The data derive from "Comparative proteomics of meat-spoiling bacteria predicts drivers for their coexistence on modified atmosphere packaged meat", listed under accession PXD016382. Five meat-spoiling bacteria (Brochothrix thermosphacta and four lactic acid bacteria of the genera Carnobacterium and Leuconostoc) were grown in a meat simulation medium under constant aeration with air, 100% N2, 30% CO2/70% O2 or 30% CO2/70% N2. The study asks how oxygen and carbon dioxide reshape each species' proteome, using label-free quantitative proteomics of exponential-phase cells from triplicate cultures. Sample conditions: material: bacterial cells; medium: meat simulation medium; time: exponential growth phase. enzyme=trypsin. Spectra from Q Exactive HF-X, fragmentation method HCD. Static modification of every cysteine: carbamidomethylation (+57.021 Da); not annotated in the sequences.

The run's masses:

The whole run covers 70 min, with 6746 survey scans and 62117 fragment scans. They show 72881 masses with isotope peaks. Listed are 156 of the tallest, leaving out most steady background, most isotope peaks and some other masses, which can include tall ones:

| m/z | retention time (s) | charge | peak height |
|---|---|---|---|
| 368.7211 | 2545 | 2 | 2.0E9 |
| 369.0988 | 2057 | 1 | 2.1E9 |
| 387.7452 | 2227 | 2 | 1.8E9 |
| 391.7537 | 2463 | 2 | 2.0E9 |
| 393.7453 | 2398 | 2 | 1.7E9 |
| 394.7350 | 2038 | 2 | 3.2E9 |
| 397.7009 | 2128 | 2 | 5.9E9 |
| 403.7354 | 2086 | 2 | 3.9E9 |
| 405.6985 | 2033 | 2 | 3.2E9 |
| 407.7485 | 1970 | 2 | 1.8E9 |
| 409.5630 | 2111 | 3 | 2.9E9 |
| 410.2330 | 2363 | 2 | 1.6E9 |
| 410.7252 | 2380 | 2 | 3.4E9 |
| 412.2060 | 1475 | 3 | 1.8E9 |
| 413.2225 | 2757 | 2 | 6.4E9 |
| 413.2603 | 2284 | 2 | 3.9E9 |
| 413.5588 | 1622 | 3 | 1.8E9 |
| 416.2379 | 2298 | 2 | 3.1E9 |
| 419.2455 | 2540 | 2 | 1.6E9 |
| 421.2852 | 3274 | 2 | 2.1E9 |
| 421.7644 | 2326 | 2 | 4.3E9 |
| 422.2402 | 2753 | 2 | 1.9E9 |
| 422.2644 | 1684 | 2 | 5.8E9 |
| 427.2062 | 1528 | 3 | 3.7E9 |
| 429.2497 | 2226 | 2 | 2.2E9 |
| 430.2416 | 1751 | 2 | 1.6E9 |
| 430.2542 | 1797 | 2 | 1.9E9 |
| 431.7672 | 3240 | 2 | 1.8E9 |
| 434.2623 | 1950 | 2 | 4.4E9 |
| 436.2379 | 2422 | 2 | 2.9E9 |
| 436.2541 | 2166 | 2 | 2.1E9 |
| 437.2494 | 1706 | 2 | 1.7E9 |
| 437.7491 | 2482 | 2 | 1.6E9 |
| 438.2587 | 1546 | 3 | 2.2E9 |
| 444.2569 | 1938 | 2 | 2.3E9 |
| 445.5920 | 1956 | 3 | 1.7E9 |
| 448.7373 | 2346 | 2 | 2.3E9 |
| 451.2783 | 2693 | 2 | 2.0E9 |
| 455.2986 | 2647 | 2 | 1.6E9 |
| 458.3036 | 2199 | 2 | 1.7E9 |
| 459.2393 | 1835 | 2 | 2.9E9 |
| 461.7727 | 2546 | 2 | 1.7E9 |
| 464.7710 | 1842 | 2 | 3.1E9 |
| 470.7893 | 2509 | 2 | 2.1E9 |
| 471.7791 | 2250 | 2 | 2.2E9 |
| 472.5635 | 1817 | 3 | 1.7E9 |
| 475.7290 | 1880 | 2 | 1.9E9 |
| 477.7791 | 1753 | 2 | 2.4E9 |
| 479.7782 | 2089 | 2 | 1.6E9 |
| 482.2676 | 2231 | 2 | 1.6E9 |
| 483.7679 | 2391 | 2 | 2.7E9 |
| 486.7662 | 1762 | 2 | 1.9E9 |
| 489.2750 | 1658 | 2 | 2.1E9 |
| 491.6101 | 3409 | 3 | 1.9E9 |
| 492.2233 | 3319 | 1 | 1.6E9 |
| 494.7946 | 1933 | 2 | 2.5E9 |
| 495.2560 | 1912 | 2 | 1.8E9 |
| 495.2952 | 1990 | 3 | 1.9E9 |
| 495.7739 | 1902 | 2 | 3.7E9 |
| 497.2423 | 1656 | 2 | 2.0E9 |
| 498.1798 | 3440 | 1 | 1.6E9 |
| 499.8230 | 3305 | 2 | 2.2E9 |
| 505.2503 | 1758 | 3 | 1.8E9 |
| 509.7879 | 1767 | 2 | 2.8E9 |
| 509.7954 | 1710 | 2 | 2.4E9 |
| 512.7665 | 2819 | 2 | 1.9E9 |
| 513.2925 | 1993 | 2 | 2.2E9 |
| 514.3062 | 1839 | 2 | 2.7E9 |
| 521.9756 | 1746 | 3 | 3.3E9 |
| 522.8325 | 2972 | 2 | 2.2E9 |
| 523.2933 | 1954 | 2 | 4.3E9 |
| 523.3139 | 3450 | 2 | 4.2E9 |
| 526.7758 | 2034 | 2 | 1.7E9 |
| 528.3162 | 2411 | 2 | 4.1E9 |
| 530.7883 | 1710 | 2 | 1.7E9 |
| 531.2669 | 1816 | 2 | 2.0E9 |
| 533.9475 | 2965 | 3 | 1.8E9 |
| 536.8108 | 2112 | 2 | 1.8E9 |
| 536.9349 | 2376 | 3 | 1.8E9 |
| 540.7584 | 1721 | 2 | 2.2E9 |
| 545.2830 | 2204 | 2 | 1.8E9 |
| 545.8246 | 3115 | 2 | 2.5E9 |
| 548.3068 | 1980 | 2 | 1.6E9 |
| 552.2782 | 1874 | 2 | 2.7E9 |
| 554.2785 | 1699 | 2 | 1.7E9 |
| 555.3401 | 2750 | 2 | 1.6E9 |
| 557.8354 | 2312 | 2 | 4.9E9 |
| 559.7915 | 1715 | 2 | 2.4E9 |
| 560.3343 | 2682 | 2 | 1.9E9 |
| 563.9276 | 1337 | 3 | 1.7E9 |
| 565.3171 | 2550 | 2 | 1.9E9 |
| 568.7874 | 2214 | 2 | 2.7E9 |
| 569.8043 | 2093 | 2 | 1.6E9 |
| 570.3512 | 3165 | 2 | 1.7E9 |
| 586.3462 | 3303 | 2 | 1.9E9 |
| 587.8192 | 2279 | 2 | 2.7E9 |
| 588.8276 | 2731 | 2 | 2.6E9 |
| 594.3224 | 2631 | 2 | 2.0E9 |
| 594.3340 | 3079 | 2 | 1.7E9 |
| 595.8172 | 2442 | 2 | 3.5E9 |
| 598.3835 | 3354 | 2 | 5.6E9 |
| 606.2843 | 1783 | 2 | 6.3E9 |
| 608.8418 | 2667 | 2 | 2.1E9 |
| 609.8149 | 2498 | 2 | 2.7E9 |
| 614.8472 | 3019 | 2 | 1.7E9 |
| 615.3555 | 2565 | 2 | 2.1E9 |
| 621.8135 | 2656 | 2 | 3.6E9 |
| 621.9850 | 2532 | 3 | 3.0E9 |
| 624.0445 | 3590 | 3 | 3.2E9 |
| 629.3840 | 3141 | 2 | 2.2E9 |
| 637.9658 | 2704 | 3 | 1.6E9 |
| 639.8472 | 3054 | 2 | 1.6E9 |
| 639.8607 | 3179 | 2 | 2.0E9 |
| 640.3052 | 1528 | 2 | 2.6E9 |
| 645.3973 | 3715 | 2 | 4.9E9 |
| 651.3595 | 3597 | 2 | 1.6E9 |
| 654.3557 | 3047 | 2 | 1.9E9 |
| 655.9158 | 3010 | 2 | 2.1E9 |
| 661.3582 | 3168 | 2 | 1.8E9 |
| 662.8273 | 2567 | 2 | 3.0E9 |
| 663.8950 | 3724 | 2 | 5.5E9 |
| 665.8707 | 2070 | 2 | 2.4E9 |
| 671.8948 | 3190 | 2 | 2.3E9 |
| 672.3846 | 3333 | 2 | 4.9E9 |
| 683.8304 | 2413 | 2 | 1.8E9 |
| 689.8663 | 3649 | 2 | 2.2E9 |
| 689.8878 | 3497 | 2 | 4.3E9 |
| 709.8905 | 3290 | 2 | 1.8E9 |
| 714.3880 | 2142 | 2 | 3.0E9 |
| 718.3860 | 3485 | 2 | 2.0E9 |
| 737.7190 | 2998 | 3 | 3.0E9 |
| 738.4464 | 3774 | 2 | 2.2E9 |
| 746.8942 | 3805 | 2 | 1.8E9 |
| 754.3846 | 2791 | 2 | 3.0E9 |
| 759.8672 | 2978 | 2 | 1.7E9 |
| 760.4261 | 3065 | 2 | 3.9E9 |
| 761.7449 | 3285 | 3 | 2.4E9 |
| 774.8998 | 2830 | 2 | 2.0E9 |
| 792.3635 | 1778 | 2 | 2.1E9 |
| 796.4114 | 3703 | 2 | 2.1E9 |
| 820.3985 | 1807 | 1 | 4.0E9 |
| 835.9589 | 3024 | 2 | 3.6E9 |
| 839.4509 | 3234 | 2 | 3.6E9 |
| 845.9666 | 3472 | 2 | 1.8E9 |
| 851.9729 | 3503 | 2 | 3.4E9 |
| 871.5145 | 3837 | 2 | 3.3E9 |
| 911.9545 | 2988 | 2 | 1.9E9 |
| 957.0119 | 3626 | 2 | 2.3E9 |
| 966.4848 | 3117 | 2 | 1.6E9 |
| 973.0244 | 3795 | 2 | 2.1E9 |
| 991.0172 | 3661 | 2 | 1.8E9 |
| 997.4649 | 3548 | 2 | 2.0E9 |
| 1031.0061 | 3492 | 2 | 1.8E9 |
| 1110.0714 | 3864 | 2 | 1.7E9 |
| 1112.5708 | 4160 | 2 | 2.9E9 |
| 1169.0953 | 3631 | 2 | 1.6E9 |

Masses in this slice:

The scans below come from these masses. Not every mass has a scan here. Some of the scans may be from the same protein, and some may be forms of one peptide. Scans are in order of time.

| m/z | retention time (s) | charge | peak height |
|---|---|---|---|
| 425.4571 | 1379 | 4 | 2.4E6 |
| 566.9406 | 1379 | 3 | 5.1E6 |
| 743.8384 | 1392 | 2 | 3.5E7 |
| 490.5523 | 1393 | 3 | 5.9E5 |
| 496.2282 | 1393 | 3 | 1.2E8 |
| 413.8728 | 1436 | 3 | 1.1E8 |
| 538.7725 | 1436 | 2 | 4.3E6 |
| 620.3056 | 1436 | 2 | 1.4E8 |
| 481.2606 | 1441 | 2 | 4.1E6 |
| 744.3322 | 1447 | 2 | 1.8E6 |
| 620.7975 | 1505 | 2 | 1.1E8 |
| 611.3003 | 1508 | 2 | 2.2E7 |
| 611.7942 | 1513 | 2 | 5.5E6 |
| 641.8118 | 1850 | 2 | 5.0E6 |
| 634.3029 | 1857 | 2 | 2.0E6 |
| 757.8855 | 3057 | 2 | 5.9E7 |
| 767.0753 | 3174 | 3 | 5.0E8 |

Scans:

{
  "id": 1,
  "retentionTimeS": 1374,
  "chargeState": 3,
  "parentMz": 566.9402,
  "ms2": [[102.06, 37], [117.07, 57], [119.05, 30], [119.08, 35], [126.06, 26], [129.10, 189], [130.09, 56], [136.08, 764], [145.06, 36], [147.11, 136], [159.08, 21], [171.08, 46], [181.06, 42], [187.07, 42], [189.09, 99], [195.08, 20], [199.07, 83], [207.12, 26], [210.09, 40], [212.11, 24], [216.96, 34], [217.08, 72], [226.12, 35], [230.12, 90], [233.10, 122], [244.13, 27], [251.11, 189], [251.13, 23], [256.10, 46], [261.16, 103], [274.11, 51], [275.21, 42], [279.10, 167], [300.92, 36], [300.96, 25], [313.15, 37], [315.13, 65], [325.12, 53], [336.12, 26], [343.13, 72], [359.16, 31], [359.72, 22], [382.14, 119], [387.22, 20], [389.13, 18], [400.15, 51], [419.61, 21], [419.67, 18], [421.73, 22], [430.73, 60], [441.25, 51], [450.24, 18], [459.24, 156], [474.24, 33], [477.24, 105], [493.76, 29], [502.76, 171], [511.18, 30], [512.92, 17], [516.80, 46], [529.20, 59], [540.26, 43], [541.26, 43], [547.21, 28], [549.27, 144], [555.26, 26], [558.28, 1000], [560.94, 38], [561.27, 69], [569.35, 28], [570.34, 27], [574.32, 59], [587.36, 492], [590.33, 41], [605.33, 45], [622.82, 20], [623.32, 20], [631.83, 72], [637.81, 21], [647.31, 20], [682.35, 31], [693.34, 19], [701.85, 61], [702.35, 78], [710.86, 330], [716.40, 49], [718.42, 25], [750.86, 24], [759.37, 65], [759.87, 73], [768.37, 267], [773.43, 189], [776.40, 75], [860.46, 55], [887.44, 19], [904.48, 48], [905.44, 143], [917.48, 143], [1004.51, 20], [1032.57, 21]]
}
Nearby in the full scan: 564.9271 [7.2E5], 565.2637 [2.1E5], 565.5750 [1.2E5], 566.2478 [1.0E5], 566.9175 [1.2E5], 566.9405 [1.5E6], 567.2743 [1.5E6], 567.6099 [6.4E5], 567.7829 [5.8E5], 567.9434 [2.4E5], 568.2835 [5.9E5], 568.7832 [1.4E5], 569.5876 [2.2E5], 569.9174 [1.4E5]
Leading candidate: YDGTN[Deamidated]DKGELKSENK, 70%; YDGTN[Deamidated]DKGEIKSENK, 30%
These differ only by I and L, which have the same mass.
Source protein: FMN-binding protein (MX635_08755, A0AAW8RBX1)
Assigned peaks, assuming the first:
147.11 → y1+
261.16 → y2+
477.24 → y4+
605.33 → y5+
718.42 → y6+
359.72 → y6++
904.48 → y8+
516.80 → y9++
574.32 → y10++
631.83 → y11++
682.35 → y12++
710.86 → y13++
474.24 → y13+++
768.37 → y14++
279.10 → b2+
336.12 → b3+
129.10 → y1-H2O+
130.09 → y1-NH3+
244.13 → y2-NH3+
230.12 → y4-H2O++
622.82 → y11-H2O++
623.32 → y11-NH3++
701.85 → y13-H2O++
702.35 → y13-NH3++
759.37 → y14-H2O++
759.87 → y14-NH3++
251.11 → a2+
560.94 → parent-H2O+++
561.27 → parent-NH3+++
256.10 → internal DGT-H2O
274.11 → internal DGT
359.16 → internal N[Deamidated]DK
389.13 → internal DGTN[Deamidated]
102.06 → imm E
136.08 → imm Y

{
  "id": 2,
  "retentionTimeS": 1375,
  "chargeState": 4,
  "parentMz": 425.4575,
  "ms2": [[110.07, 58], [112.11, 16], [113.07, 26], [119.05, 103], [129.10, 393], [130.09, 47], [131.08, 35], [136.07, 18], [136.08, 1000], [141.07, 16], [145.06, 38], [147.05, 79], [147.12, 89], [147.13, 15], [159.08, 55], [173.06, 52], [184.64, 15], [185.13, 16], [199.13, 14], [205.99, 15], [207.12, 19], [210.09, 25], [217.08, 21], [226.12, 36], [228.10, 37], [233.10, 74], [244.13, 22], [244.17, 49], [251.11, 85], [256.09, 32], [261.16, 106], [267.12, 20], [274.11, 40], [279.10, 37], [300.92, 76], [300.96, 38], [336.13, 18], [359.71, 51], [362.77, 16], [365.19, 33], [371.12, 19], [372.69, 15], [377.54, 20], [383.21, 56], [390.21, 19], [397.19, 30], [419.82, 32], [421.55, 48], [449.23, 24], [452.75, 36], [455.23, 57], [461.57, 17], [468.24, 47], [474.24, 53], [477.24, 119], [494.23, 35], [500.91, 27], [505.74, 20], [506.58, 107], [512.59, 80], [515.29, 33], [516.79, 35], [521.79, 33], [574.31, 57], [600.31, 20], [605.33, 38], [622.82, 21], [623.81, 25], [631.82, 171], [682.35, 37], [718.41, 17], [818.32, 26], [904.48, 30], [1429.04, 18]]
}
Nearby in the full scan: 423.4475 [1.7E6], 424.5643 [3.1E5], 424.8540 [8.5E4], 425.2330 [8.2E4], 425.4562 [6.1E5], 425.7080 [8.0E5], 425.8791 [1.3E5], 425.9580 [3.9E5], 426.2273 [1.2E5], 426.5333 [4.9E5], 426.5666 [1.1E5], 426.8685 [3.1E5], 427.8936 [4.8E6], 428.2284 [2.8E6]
Leading candidate: YDGTN[Deamidated]DKGELKSENK, 70%; YDGTN[Deamidated]DKGEIKSENK, 30%
These differ only by I and L, which have the same mass.
Source protein: FMN-binding protein (MX635_08755, A0AAW8RBX1)
Assigned peaks, assuming the first:
147.12 → y1+
261.16 → y2+
131.08 → y2++
390.21 → y3+
477.24 → y4+
605.33 → y5+
718.41 → y6+
359.71 → y6++
904.48 → y8+
452.75 → y8++
516.79 → y9++
574.31 → y10++
383.21 → y10+++
631.82 → y11++
421.55 → y11+++
682.35 → y12++
455.23 → y12+++
474.24 → y13+++
512.59 → y14+++
279.10 → b2+
336.13 → b3+
129.10 → y1-H2O+
130.09 → y1-NH3+
244.13 → y2-NH3+
622.82 → y11-H2O++
251.11 → a2+
141.07 → internal GT-H2O
145.06 → internal DG-CO
159.08 → internal GT
173.06 → internal DG
217.08 → internal TN[Deamidated]
256.09 → internal DGT-H2O
274.11 → internal DGT
136.08 → imm Y

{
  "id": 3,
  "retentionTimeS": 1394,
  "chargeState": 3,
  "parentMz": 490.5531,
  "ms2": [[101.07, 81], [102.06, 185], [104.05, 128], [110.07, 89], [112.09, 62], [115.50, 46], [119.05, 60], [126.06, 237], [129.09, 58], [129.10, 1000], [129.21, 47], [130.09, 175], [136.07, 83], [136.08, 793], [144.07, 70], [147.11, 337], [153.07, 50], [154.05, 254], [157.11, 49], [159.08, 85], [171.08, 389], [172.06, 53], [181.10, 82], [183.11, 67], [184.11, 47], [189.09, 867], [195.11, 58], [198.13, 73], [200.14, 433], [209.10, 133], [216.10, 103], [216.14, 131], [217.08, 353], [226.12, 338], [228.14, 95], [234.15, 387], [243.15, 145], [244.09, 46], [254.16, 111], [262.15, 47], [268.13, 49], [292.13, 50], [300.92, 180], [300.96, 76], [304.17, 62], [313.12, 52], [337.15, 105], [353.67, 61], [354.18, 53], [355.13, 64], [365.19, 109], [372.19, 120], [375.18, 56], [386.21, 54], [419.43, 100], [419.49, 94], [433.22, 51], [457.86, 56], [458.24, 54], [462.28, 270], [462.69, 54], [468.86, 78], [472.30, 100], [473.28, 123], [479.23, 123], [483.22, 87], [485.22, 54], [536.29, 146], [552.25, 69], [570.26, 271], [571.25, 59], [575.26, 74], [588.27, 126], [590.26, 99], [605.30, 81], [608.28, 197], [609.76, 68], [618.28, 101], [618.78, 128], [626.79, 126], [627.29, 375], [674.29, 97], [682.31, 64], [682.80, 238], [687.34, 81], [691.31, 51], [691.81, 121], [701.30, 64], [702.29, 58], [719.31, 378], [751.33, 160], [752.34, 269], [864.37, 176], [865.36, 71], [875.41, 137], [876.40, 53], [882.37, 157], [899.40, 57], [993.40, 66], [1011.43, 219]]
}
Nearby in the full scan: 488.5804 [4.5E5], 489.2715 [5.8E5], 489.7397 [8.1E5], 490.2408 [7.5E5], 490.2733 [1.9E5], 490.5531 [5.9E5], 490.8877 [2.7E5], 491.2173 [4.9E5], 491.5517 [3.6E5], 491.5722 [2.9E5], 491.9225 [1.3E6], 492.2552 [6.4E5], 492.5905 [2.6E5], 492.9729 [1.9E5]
Leading candidate: SENKEYQ[Ammonia-loss]ENMSK, 75%; other, 25%
Source protein: FMN-binding protein (MX635_08755, A0AAW8RBX1), if the peptide is right
Assigned peaks:
147.11 → y1+
234.15 → y2+
365.19 → y3+
479.23 → y4+
608.28 → y5+
719.31 → y6+
882.37 → y7+
1011.43 → y8+
570.26 → y9++
627.29 → y10++
691.81 → y11++
217.08 → b2+
588.27 → b5+
751.33 → b6+
129.10 → y1-H2O+
130.09 → y1-NH3+
216.14 → y2-H2O+
590.26 → y5-H2O+
701.30 → y6-H2O+
702.29 → y6-NH3+
864.37 → y7-H2O+
865.36 → y7-NH3+
618.28 → y10-H2O++
618.78 → y10-NH3++
682.80 → y11-H2O++
313.12 → b3-H2O+
571.25 → b5-NH3+
189.09 → a2+
216.10 → internal EN-CO
243.15 → internal NK
244.09 → internal EN
354.18 → internal ENK-H2O
372.19 → internal ENK
102.06 → imm E
104.05 → imm M
136.08 → imm Y

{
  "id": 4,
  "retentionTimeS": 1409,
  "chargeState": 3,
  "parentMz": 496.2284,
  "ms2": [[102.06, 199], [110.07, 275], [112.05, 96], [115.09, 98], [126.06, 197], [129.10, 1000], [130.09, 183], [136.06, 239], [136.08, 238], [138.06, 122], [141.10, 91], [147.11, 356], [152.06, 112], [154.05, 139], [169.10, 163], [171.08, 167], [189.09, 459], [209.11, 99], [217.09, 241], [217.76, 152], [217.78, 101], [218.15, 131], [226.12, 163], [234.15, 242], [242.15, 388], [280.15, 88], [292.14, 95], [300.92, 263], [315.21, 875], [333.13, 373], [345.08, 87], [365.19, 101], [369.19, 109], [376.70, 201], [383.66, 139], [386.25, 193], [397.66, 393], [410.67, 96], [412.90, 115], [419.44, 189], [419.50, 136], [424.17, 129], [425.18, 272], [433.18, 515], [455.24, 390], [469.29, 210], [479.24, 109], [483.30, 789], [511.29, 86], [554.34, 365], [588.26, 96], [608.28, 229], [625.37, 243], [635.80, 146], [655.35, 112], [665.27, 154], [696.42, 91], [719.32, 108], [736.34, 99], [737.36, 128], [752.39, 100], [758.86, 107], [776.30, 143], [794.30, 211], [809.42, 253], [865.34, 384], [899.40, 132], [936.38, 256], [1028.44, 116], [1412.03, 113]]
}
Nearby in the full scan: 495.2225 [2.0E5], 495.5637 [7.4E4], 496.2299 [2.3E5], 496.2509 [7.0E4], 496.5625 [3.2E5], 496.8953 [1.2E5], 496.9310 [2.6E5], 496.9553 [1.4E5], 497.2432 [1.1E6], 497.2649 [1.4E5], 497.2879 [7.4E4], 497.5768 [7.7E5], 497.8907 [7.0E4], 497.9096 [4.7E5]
Leading candidate: SENKEYQENMSK, 99%
Source protein: FMN-binding protein (MX635_08755, A0AAW8RBX1)
Assigned peaks:
147.11 → y1+
234.15 → y2+
365.19 → y3+
479.24 → y4+
608.28 → y5+
736.34 → y6+
899.40 → y7+
1028.44 → y8+
635.80 → y10++
217.09 → b2+
129.10 → y1-H2O+
130.09 → y1-NH3+
719.32 → y6-NH3+
189.09 → a2+
102.06 → imm E
136.08 → imm Y

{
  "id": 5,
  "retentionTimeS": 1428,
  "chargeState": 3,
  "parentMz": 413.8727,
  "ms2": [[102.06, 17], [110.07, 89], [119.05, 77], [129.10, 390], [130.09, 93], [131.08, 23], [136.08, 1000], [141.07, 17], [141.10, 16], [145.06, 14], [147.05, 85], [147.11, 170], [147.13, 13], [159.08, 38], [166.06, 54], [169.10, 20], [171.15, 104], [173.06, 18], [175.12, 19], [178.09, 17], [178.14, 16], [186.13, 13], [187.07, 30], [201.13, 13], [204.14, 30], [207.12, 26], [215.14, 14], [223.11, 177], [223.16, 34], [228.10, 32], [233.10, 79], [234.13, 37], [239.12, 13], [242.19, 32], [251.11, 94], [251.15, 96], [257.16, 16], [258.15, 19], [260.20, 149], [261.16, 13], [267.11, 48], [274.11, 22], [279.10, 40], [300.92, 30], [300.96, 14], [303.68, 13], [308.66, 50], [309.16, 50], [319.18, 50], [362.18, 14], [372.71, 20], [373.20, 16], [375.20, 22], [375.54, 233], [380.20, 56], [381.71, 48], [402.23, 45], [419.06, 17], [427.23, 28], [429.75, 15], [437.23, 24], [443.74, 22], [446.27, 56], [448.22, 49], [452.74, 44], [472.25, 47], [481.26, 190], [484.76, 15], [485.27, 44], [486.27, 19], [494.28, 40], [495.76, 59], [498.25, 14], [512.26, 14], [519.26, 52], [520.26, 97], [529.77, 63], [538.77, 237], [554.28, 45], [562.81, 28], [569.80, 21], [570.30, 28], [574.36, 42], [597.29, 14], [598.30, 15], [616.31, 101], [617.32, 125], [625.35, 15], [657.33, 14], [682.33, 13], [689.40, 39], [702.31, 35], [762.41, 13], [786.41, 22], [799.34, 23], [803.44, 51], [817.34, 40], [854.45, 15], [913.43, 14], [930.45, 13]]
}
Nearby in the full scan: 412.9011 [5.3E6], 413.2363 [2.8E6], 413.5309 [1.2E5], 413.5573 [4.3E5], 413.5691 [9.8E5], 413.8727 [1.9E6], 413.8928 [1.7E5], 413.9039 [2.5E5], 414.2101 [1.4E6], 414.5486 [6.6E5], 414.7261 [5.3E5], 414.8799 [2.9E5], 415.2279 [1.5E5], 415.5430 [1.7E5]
Leading candidate: YDGTNDKGELK, 85%; YDGTNDKGEIK, 15%
These differ only by I and L, which have the same mass.
Source protein: FMN-binding protein (MX635_08755, A0AAW8RBX1)
Assigned peaks, assuming the first:
147.11 → y1+
260.20 → y2+
446.27 → y4+
574.36 → y5+
689.40 → y6+
803.44 → y7+
402.23 → y7++
452.74 → y8++
481.26 → y9++
538.77 → y10++
279.10 → b2+
129.10 → y1-H2O+
130.09 → y1-NH3+
242.19 → y2-H2O+
786.41 → y7-NH3+
443.74 → y8-H2O++
472.25 → y9-H2O++
529.77 → y10-H2O++
251.11 → a2+
274.11 → internal DGT
102.06 → imm E
136.08 → imm Y
Probable co-eluting peptide: LHELKPAEGSR/3 at m/z 412.90, with y1+ 175.12, b2+ 251.15, y3+ 319.18, b3+ 380.20, y4+ 448.22, y5+ 519.26, y6+ 616.31

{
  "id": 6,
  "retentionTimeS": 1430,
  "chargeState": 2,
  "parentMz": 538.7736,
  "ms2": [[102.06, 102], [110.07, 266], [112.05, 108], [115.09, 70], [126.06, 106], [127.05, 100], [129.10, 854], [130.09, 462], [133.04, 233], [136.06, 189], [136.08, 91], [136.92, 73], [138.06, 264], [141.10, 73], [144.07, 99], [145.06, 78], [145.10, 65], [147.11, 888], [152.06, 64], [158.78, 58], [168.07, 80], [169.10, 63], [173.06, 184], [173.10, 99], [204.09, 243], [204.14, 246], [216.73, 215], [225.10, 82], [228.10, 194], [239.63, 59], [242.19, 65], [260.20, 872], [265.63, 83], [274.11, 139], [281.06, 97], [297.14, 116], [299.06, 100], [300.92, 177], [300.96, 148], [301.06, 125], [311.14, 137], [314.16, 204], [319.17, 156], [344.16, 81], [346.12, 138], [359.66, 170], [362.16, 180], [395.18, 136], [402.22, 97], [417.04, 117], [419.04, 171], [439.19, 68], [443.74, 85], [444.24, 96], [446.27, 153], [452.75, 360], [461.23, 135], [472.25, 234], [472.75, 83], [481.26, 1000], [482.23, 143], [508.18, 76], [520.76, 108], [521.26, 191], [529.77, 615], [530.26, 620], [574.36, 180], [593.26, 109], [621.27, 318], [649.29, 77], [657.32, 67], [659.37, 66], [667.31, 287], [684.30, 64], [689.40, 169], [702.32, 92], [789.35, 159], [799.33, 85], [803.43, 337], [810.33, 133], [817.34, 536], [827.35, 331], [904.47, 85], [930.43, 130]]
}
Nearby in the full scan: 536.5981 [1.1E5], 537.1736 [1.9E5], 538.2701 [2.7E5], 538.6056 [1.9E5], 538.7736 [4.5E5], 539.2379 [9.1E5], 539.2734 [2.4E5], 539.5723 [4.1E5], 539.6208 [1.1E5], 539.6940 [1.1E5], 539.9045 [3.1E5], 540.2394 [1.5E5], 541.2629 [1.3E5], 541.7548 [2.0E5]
Compared with scan 5, this peptide measures about 163.06 Da lighter. The two peak together, so the shorter may have broken off the longer in the ion source. Recurring here: that scan's y2+, y4+, y5+, y6+, y7+, y7++, y8++ and y9++.
Leading candidate: DGTNDKGELK, 70%; DGTNDKGEIK, 30%
These differ only by I and L, which have the same mass.
Source protein: FMN-binding protein (MX635_08755, A0AAW8RBX1)
Assigned peaks, assuming the first:
147.11 → y1+
260.20 → y2+
446.27 → y4+
574.36 → y5+
689.40 → y6+
803.43 → y7+
402.22 → y7++
452.75 → y8++
481.26 → y9++
173.06 → b2+
274.11 → b3+
817.34 → b8+
930.43 → b9+
129.10 → y1-H2O+
130.09 → y1-NH3+
242.19 → y2-H2O+
443.74 → y8-H2O++
444.24 → y8-NH3++
472.25 → y9-H2O++
472.75 → y9-NH3++
799.33 → b8-H2O+
145.06 → a2+
789.35 → a8+
529.77 → parent-H2O++
530.26 → parent-NH3++
102.06 → imm E

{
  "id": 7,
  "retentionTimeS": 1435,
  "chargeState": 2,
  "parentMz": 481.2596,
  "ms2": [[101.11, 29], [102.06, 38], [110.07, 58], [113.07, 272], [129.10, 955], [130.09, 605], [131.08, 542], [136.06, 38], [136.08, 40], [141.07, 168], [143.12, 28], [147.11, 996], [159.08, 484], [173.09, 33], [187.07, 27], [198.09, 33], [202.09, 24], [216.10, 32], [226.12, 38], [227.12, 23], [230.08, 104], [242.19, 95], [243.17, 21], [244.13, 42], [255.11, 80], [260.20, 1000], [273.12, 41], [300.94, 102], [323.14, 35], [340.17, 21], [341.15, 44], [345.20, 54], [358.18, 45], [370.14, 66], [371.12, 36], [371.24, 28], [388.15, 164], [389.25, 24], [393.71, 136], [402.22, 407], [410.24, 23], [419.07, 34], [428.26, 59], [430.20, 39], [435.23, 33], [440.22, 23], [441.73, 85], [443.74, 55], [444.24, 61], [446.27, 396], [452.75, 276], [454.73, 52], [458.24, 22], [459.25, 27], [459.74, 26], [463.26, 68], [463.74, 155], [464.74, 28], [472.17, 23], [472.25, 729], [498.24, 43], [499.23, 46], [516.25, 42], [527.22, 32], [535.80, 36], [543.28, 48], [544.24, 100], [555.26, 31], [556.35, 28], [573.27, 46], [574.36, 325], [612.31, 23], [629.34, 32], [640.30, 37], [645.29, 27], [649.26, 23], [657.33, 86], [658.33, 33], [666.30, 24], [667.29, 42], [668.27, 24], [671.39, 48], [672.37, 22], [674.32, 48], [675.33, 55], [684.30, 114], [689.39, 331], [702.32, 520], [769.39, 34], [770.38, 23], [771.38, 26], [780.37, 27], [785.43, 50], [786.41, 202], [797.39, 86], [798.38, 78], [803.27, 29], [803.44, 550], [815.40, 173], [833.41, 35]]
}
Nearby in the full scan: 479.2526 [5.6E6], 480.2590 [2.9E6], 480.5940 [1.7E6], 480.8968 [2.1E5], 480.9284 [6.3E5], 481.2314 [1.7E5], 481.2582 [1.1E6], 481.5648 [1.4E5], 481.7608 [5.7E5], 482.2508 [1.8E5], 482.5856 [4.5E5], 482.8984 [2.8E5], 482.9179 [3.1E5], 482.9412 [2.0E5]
Relative to scan 5, the neutral mass is about 278.09 Da lighter. Shared peaks include that scan's y1+, y2+, y4+, y5+, y6+, y7+, y7++ and y8++.
Leading candidate: GTNDKGELK, 70%; GTNDKGEIK, 30%
These differ only by I and L, which have the same mass.
Source protein: FMN-binding protein (MX635_08755, A0AAW8RBX1)
Assigned peaks, assuming the first:
147.11 → y1+
260.20 → y2+
389.25 → y3+
446.27 → y4+
574.36 → y5+
689.39 → y6+
345.20 → y6++
803.44 → y7+
402.22 → y7++
452.75 → y8++
159.08 → b2+
273.12 → b3+
388.15 → b4+
516.25 → b5+
573.27 → b6+
702.32 → b7+
815.40 → b8+
129.10 → y1-H2O+
130.09 → y1-NH3+
242.19 → y2-H2O+
243.17 → y2-NH3+
371.24 → y3-H2O+
428.26 → y4-H2O+
556.35 → y5-H2O+
671.39 → y6-H2O+
672.37 → y6-NH3+
785.43 → y7-H2O+
786.41 → y7-NH3+
393.71 → y7-NH3++
443.74 → y8-H2O++
444.24 → y8-NH3++
141.07 → b2-H2O+
255.11 → b3-H2O+
370.14 → b4-H2O+
371.12 → b4-NH3+
498.24 → b5-H2O+
555.26 → b6-H2O+
684.30 → b7-H2O+
797.39 → b8-H2O+
798.38 → b8-NH3+
131.08 → a2+
674.32 → a7+
472.25 → parent-H2O++
187.07 → internal GE
198.09 → internal TN-H2O
202.09 → internal ND-CO
216.10 → internal TN
230.08 → internal ND
244.13 → internal DK
358.18 → internal NDK
430.20 → internal DKGE
101.11 → imm K
102.06 → imm E

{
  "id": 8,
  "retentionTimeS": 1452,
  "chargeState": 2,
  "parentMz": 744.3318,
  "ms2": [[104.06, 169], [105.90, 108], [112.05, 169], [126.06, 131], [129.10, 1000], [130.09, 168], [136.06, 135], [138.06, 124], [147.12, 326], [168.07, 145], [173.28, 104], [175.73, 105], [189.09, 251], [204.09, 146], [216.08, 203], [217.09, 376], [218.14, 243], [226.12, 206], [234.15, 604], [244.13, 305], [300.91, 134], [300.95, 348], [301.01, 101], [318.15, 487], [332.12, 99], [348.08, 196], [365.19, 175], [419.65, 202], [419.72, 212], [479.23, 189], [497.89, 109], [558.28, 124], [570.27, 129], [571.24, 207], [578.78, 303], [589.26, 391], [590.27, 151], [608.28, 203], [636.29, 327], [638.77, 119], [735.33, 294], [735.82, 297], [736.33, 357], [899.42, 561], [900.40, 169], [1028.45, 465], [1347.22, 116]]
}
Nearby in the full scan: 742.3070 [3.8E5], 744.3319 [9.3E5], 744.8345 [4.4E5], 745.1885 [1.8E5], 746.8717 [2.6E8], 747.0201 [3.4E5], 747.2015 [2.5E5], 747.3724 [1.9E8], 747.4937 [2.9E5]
Against scan 4, this peptide measures about 0.99 Da heavier. Recurring here: scan 4's y1+, y2+, y3+, y4+, y5+, y6+, y7+ and y8+. Shifted by that mass, divided by the ion's charge: scan 4's y10++ to 636.29.
Leading candidate: SEN[Deamidated]KEYQENMSK, 90%
Source protein: FMN-binding protein (MX635_08755, A0AAW8RBX1)
Assigned peaks:
147.12 → y1+
234.15 → y2+
365.19 → y3+
479.23 → y4+
608.28 → y5+
736.33 → y6+
899.42 → y7+
1028.45 → y8+
578.78 → y9++
636.29 → y10++
217.09 → b2+
332.12 → b3+
589.26 → b5+
129.10 → y1-H2O+
130.09 → y1-NH3+
590.27 → y5-H2O+
570.27 → y9-NH3++
571.24 → b5-H2O+
189.09 → a2+
735.33 → parent-H2O++
735.82 → parent-NH3++
244.13 → internal N[Deamidated]K
104.06 → imm M

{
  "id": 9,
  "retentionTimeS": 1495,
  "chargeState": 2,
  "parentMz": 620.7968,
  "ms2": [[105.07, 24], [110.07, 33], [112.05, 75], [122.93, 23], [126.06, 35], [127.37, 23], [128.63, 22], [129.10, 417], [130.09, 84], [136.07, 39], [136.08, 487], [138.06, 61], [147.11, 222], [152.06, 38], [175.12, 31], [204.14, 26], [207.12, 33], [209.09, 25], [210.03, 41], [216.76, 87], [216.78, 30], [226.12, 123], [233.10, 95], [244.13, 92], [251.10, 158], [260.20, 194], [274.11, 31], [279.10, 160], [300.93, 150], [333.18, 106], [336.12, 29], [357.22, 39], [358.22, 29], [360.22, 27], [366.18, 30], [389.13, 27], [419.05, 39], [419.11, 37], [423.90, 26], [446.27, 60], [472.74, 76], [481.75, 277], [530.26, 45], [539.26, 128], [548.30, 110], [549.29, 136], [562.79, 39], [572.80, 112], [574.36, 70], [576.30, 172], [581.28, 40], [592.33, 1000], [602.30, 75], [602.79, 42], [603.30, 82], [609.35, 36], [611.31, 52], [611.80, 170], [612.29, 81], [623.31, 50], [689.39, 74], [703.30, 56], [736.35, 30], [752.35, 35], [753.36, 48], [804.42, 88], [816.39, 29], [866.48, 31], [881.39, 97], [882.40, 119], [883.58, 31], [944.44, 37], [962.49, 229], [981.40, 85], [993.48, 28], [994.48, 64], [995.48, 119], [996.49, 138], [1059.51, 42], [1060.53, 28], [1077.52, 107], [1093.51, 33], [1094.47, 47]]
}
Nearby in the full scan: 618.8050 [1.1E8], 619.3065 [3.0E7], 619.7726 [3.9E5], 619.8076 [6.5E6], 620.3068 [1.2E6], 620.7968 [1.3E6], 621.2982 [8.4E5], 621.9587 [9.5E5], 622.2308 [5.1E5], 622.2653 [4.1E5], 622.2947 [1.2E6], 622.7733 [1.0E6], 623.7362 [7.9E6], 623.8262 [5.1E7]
Relative to scan 5, the neutral mass is about 0.98 Da heavier. The peaks in common include scan 5's b2+, y1+, y2+, y4+, y5+ and y6+. Moved by the same mass, divided by the ion's charge: that scan's y7+ to 804.42, y9++ to 481.75, y10++ to 539.26.
Leading candidate: YDGTN[Deamidated]DKGELK, 70%; YDGTN[Deamidated]DKGEIK, 30%
These differ only by I and L, which have the same mass.
Source protein: FMN-binding protein (MX635_08755, A0AAW8RBX1)
Assigned peaks, assuming the first:
147.11 → y1+
260.20 → y2+
446.27 → y4+
574.36 → y5+
689.39 → y6+
804.42 → y7+
962.49 → y9+
481.75 → y9++
1077.52 → y10+
539.26 → y10++
279.10 → b2+
336.12 → b3+
981.40 → b9+
1094.47 → b10+
129.10 → y1-H2O+
130.09 → y1-NH3+
472.74 → y9-H2O++
1059.51 → y10-H2O+
530.26 → y10-H2O++
251.10 → a2+
611.80 → parent-H2O++
612.29 → parent-NH3++
274.11 → internal DGT
136.08 → imm Y

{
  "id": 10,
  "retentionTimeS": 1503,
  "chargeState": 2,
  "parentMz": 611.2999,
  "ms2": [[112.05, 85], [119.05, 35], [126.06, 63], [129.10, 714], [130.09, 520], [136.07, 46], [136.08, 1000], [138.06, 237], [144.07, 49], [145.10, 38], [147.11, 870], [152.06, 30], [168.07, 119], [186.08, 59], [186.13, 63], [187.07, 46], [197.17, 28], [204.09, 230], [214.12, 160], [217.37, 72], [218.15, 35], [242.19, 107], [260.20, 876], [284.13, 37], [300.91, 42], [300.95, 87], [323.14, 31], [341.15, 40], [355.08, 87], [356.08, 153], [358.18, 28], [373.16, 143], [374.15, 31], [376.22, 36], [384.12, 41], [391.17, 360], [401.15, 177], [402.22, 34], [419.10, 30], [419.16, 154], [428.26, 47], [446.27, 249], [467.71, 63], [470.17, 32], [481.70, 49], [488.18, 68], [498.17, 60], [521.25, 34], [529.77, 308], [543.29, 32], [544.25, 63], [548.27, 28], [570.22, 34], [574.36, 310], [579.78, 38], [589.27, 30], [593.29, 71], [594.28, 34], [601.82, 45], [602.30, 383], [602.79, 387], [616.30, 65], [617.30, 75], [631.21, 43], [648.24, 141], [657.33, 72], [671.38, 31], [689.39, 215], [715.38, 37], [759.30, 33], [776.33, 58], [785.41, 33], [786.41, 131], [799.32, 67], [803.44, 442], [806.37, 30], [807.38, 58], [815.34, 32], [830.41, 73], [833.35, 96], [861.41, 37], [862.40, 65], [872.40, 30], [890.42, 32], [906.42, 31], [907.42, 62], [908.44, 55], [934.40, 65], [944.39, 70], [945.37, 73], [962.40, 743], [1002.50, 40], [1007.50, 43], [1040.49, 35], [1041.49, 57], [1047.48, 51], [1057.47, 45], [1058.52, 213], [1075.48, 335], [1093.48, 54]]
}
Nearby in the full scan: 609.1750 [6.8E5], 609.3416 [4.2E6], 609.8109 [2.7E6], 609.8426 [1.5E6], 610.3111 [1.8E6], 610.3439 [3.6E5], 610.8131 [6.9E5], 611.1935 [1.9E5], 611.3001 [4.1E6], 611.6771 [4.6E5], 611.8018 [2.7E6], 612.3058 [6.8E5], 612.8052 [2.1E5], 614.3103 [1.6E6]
Leading candidate: YD[Dehydrated]GTNDKGELK, 35%; YDGT[Dehydrated]NDKGELK, 35%; YD[Dehydrated]GTNDKGEIK, 15%
Source protein: FMN-binding protein (MX635_08755, A0AAW8RBX1)
Assigned peaks, assuming the first:
147.11 → y1+
260.20 → y2+
446.27 → y4+
574.36 → y5+
689.39 → y6+
803.44 → y7+
402.22 → y7++
1058.52 → y10+
529.77 → y10++
419.16 → b4+
648.24 → b6+
776.33 → b7+
833.35 → b8+
962.40 → b9+
481.70 → b9++
1075.48 → b10+
129.10 → y1-H2O+
130.09 → y1-NH3+
242.19 → y2-H2O+
428.26 → y4-H2O+
671.38 → y6-H2O+
786.41 → y7-NH3+
1041.49 → y10-NH3+
521.25 → y10-NH3++
401.15 → b4-H2O+
631.21 → b6-NH3+
759.30 → b7-NH3+
815.34 → b8-H2O+
944.39 → b9-H2O+
945.37 → b9-NH3+
1057.47 → b10-H2O+
391.17 → a4+
934.40 → a9+
602.30 → parent-H2O++
602.79 → parent-NH3++
186.13 → internal KG
187.07 → internal GE
358.18 → internal NDK
136.08 → imm Y

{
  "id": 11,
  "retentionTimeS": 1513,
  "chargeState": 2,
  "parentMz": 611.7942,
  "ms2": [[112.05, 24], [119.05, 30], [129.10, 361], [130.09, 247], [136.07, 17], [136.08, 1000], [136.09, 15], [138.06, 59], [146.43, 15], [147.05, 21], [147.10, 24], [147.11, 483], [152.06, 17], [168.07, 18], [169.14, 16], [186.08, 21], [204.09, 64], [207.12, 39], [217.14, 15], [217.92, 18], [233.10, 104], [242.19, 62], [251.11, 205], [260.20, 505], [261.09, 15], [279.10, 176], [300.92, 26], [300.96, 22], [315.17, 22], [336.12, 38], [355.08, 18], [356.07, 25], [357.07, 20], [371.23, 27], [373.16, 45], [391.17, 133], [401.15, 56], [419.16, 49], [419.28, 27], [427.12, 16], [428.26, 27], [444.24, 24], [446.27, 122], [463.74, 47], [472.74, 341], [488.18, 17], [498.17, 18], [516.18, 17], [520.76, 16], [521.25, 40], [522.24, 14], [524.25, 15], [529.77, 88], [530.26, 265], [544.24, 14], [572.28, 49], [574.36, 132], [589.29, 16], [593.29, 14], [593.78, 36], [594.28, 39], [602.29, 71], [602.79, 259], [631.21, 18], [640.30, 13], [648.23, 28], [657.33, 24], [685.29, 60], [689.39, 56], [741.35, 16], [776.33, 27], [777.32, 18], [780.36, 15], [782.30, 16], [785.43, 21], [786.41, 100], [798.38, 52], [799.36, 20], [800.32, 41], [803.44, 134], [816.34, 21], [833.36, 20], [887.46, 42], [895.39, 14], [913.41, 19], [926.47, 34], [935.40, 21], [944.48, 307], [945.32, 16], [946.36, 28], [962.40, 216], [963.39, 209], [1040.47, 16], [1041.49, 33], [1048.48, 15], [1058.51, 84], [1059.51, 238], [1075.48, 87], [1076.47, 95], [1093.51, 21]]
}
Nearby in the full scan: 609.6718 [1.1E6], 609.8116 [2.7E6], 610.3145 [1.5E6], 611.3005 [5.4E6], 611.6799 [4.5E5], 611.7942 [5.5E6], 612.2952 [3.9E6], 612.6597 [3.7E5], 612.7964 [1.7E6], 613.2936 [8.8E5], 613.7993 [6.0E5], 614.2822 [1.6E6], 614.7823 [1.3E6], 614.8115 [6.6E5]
Leading candidate: YDGTN[Ammonia-loss]DKGELK, 50%; YDGTN[Ammonia-loss]DKGEIK, 20%; other, 30%
These differ only by I and L, which have the same mass.
Source protein: FMN-binding protein (MX635_08755, A0AAW8RBX1), if the peptide is right
Assigned peaks, assuming the first:
147.11 → y1+
260.20 → y2+
446.27 → y4+
574.36 → y5+
689.39 → y6+
786.41 → y7+
887.46 → y8+
444.24 → y8++
944.48 → y9+
472.74 → y9++
1059.51 → y10+
530.26 → y10++
279.10 → b2+
336.12 → b3+
777.32 → b7+
963.39 → b9+
1076.47 → b10+
129.10 → y1-H2O+
130.09 → y1-NH3+
242.19 → y2-H2O+
371.23 → y3-H2O+
428.26 → y4-H2O+
926.47 → y9-H2O+
463.74 → y9-H2O++
1041.49 → y10-H2O+
521.25 → y10-H2O++
261.09 → b2-H2O+
419.16 → b4-H2O+
516.18 → b5-H2O+
631.21 → b6-H2O+
946.36 → b9-NH3+
251.11 → a2+
1048.48 → a10+
602.79 → parent-H2O++
315.17 → internal KGE
136.08 → imm Y

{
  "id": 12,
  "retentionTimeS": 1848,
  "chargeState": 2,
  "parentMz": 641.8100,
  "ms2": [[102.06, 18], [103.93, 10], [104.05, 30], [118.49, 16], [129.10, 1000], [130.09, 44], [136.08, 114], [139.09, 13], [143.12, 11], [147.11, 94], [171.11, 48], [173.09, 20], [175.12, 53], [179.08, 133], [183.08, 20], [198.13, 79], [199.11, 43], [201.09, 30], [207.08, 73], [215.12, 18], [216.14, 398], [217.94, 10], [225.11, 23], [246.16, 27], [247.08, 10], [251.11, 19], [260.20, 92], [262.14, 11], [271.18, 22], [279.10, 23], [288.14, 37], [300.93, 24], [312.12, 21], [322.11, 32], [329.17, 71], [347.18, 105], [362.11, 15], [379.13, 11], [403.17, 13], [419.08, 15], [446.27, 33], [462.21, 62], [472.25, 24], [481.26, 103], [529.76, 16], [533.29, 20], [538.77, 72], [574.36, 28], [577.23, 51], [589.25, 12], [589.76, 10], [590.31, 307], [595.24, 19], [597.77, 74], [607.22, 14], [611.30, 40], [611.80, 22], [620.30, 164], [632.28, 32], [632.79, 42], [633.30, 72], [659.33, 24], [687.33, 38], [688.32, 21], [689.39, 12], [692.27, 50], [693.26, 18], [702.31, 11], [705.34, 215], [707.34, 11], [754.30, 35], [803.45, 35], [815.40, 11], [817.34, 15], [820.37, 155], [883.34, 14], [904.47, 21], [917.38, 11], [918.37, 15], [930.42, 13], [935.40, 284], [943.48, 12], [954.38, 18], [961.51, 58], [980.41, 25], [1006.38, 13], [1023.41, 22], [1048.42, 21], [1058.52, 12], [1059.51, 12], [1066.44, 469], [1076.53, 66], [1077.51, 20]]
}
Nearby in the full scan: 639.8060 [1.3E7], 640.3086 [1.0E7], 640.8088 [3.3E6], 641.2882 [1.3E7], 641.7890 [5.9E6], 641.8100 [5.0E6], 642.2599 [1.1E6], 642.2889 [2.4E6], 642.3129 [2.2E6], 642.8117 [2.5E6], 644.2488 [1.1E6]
Compared with scan 5, this peptide measures about 43.01 Da heavier. Shared peaks include that scan's y1+, y2+, y4+, y5+, y6+, y9++ and y10++. Moved by the same mass: scan 5's b2+ to 322.11.
Leading candidate: [Carbamyl]-YDGTNDKGELK, 60%; [Carbamyl]-YDGTNDKGEIK, 25%; other, 15%
These differ only by I and L, which have the same mass.
Source protein: FMN-binding protein (MX635_08755, A0AAW8RBX1)
Assigned peaks, assuming the first:
147.11 → y1+
260.20 → y2+
446.27 → y4+
574.36 → y5+
689.39 → y6+
961.51 → y9+
481.26 → y9++
1076.53 → y10+
538.77 → y10++
207.08 → b1+
322.11 → b2+
379.13 → b3+
1023.41 → b9+
129.10 → y1-H2O+
130.09 → y1-NH3+
472.25 → y9-H2O++
1058.52 → y10-H2O+
1059.51 → y10-NH3+
529.76 → y10-H2O++
1006.38 → b9-NH3+
179.08 → a1+
633.30 → parent-NH3++
102.06 → imm E
136.08 → imm Y

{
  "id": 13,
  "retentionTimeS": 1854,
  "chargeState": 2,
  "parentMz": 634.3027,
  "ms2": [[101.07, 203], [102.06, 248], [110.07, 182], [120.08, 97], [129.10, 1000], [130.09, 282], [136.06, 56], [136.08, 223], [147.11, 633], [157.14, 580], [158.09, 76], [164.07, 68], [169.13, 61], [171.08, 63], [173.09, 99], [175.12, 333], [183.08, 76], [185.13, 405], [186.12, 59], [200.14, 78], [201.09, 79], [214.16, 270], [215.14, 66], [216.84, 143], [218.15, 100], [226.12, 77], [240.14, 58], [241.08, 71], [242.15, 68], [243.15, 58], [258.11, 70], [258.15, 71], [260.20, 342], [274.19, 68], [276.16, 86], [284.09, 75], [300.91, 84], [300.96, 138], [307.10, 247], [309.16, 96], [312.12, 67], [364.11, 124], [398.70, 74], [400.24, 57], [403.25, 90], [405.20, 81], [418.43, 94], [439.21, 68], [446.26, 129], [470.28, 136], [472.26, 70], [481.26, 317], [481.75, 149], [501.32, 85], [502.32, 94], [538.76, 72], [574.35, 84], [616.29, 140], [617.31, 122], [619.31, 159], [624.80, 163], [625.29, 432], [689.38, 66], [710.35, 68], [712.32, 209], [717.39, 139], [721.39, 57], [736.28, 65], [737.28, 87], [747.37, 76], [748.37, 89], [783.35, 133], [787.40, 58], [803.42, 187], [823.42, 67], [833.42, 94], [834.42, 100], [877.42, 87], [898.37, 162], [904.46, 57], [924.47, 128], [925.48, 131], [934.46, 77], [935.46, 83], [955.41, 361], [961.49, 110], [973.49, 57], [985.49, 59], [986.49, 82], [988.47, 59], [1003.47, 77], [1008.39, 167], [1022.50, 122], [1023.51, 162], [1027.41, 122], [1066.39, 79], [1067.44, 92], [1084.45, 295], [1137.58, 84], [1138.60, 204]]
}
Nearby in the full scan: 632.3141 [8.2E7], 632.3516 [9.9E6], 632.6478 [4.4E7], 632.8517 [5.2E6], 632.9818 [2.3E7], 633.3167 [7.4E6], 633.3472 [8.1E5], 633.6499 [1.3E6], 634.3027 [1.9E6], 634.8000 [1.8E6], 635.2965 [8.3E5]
Relative to scan 5, this peptide measures about 27.99 Da heavier. Shared peaks include scan 5's y1+, y2+, y4+, y5+, y7+, y9++ and y10++. Moved by the same mass: scan 5's b2+ to 307.10.
Leading candidate: [Formyl]-YDGTNDKGELK, 65%; [Formyl]-YDGTNDKGEIK, 25%
These differ only by I and L, which have the same mass.
Source protein: FMN-binding protein (MX635_08755, A0AAW8RBX1)
Assigned peaks, assuming the first:
147.11 → y1+
260.20 → y2+
446.26 → y4+
574.35 → y5+
689.38 → y6+
803.42 → y7+
904.46 → y8+
961.49 → y9+
481.26 → y9++
538.76 → y10++
307.10 → b2+
364.11 → b3+
1008.39 → b9+
130.09 → y1-NH3+
164.07 → a1+
625.29 → parent-H2O++
136.08 → imm Y

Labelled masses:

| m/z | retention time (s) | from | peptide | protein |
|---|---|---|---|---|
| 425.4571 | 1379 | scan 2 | YDGTN[Deamidated]DKGELKSENK (I or L uncertain) | FMN-binding protein (A0AAW8RBX1) |
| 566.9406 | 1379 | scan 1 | YDGTN[Deamidated]DKGELKSENK (I or L uncertain) | FMN-binding protein (A0AAW8RBX1) |
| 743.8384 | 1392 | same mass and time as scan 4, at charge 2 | SENKEYQENMSK | FMN-binding protein (A0AAW8RBX1) |
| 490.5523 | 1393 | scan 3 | SENKEYQ[Ammonia-loss]ENMSK (uncertain) | FMN-binding protein (A0AAW8RBX1), if the peptide is right |
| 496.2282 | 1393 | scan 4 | SENKEYQENMSK | FMN-binding protein (A0AAW8RBX1) |
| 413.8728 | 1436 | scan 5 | YDGTNDKGELK | FMN-binding protein (A0AAW8RBX1) |
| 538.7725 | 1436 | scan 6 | DGTNDKGELK (I or L uncertain) | FMN-binding protein (A0AAW8RBX1) |
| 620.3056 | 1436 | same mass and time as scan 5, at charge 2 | YDGTNDKGELK | FMN-binding protein (A0AAW8RBX1) |
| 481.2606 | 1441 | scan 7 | GTNDKGELK (I or L uncertain) | FMN-binding protein (A0AAW8RBX1) |
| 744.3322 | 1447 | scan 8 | SEN[Deamidated]KEYQENMSK | FMN-binding protein (A0AAW8RBX1) |
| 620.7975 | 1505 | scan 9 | YDGTN[Deamidated]DKGELK (I or L uncertain) | FMN-binding protein (A0AAW8RBX1) |
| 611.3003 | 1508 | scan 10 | YD[Dehydrated]GTNDKGELK (site uncertain) | FMN-binding protein (A0AAW8RBX1) |
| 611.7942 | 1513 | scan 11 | YDGTN[Ammonia-loss]DKGELK (only a guess) | FMN-binding protein (A0AAW8RBX1), if the peptide is right |
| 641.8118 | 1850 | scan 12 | [Carbamyl]-YDGTNDKGELK (I or L uncertain) | FMN-binding protein (A0AAW8RBX1) |
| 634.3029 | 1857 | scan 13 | [Formyl]-YDGTNDKGELK (I or L uncertain) | FMN-binding protein (A0AAW8RBX1) |
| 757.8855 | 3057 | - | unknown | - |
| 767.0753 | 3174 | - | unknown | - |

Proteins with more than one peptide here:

- Scans 1, 2, 4, 5, 6, 7, 8, 9, 10, 12 and 13: 5 peptides of FMN-binding protein (MX635_08755, A0AAW8RBX1). These scans cover residues 220-242 of its 311 residues. Scans 3 and 11 may belong here too.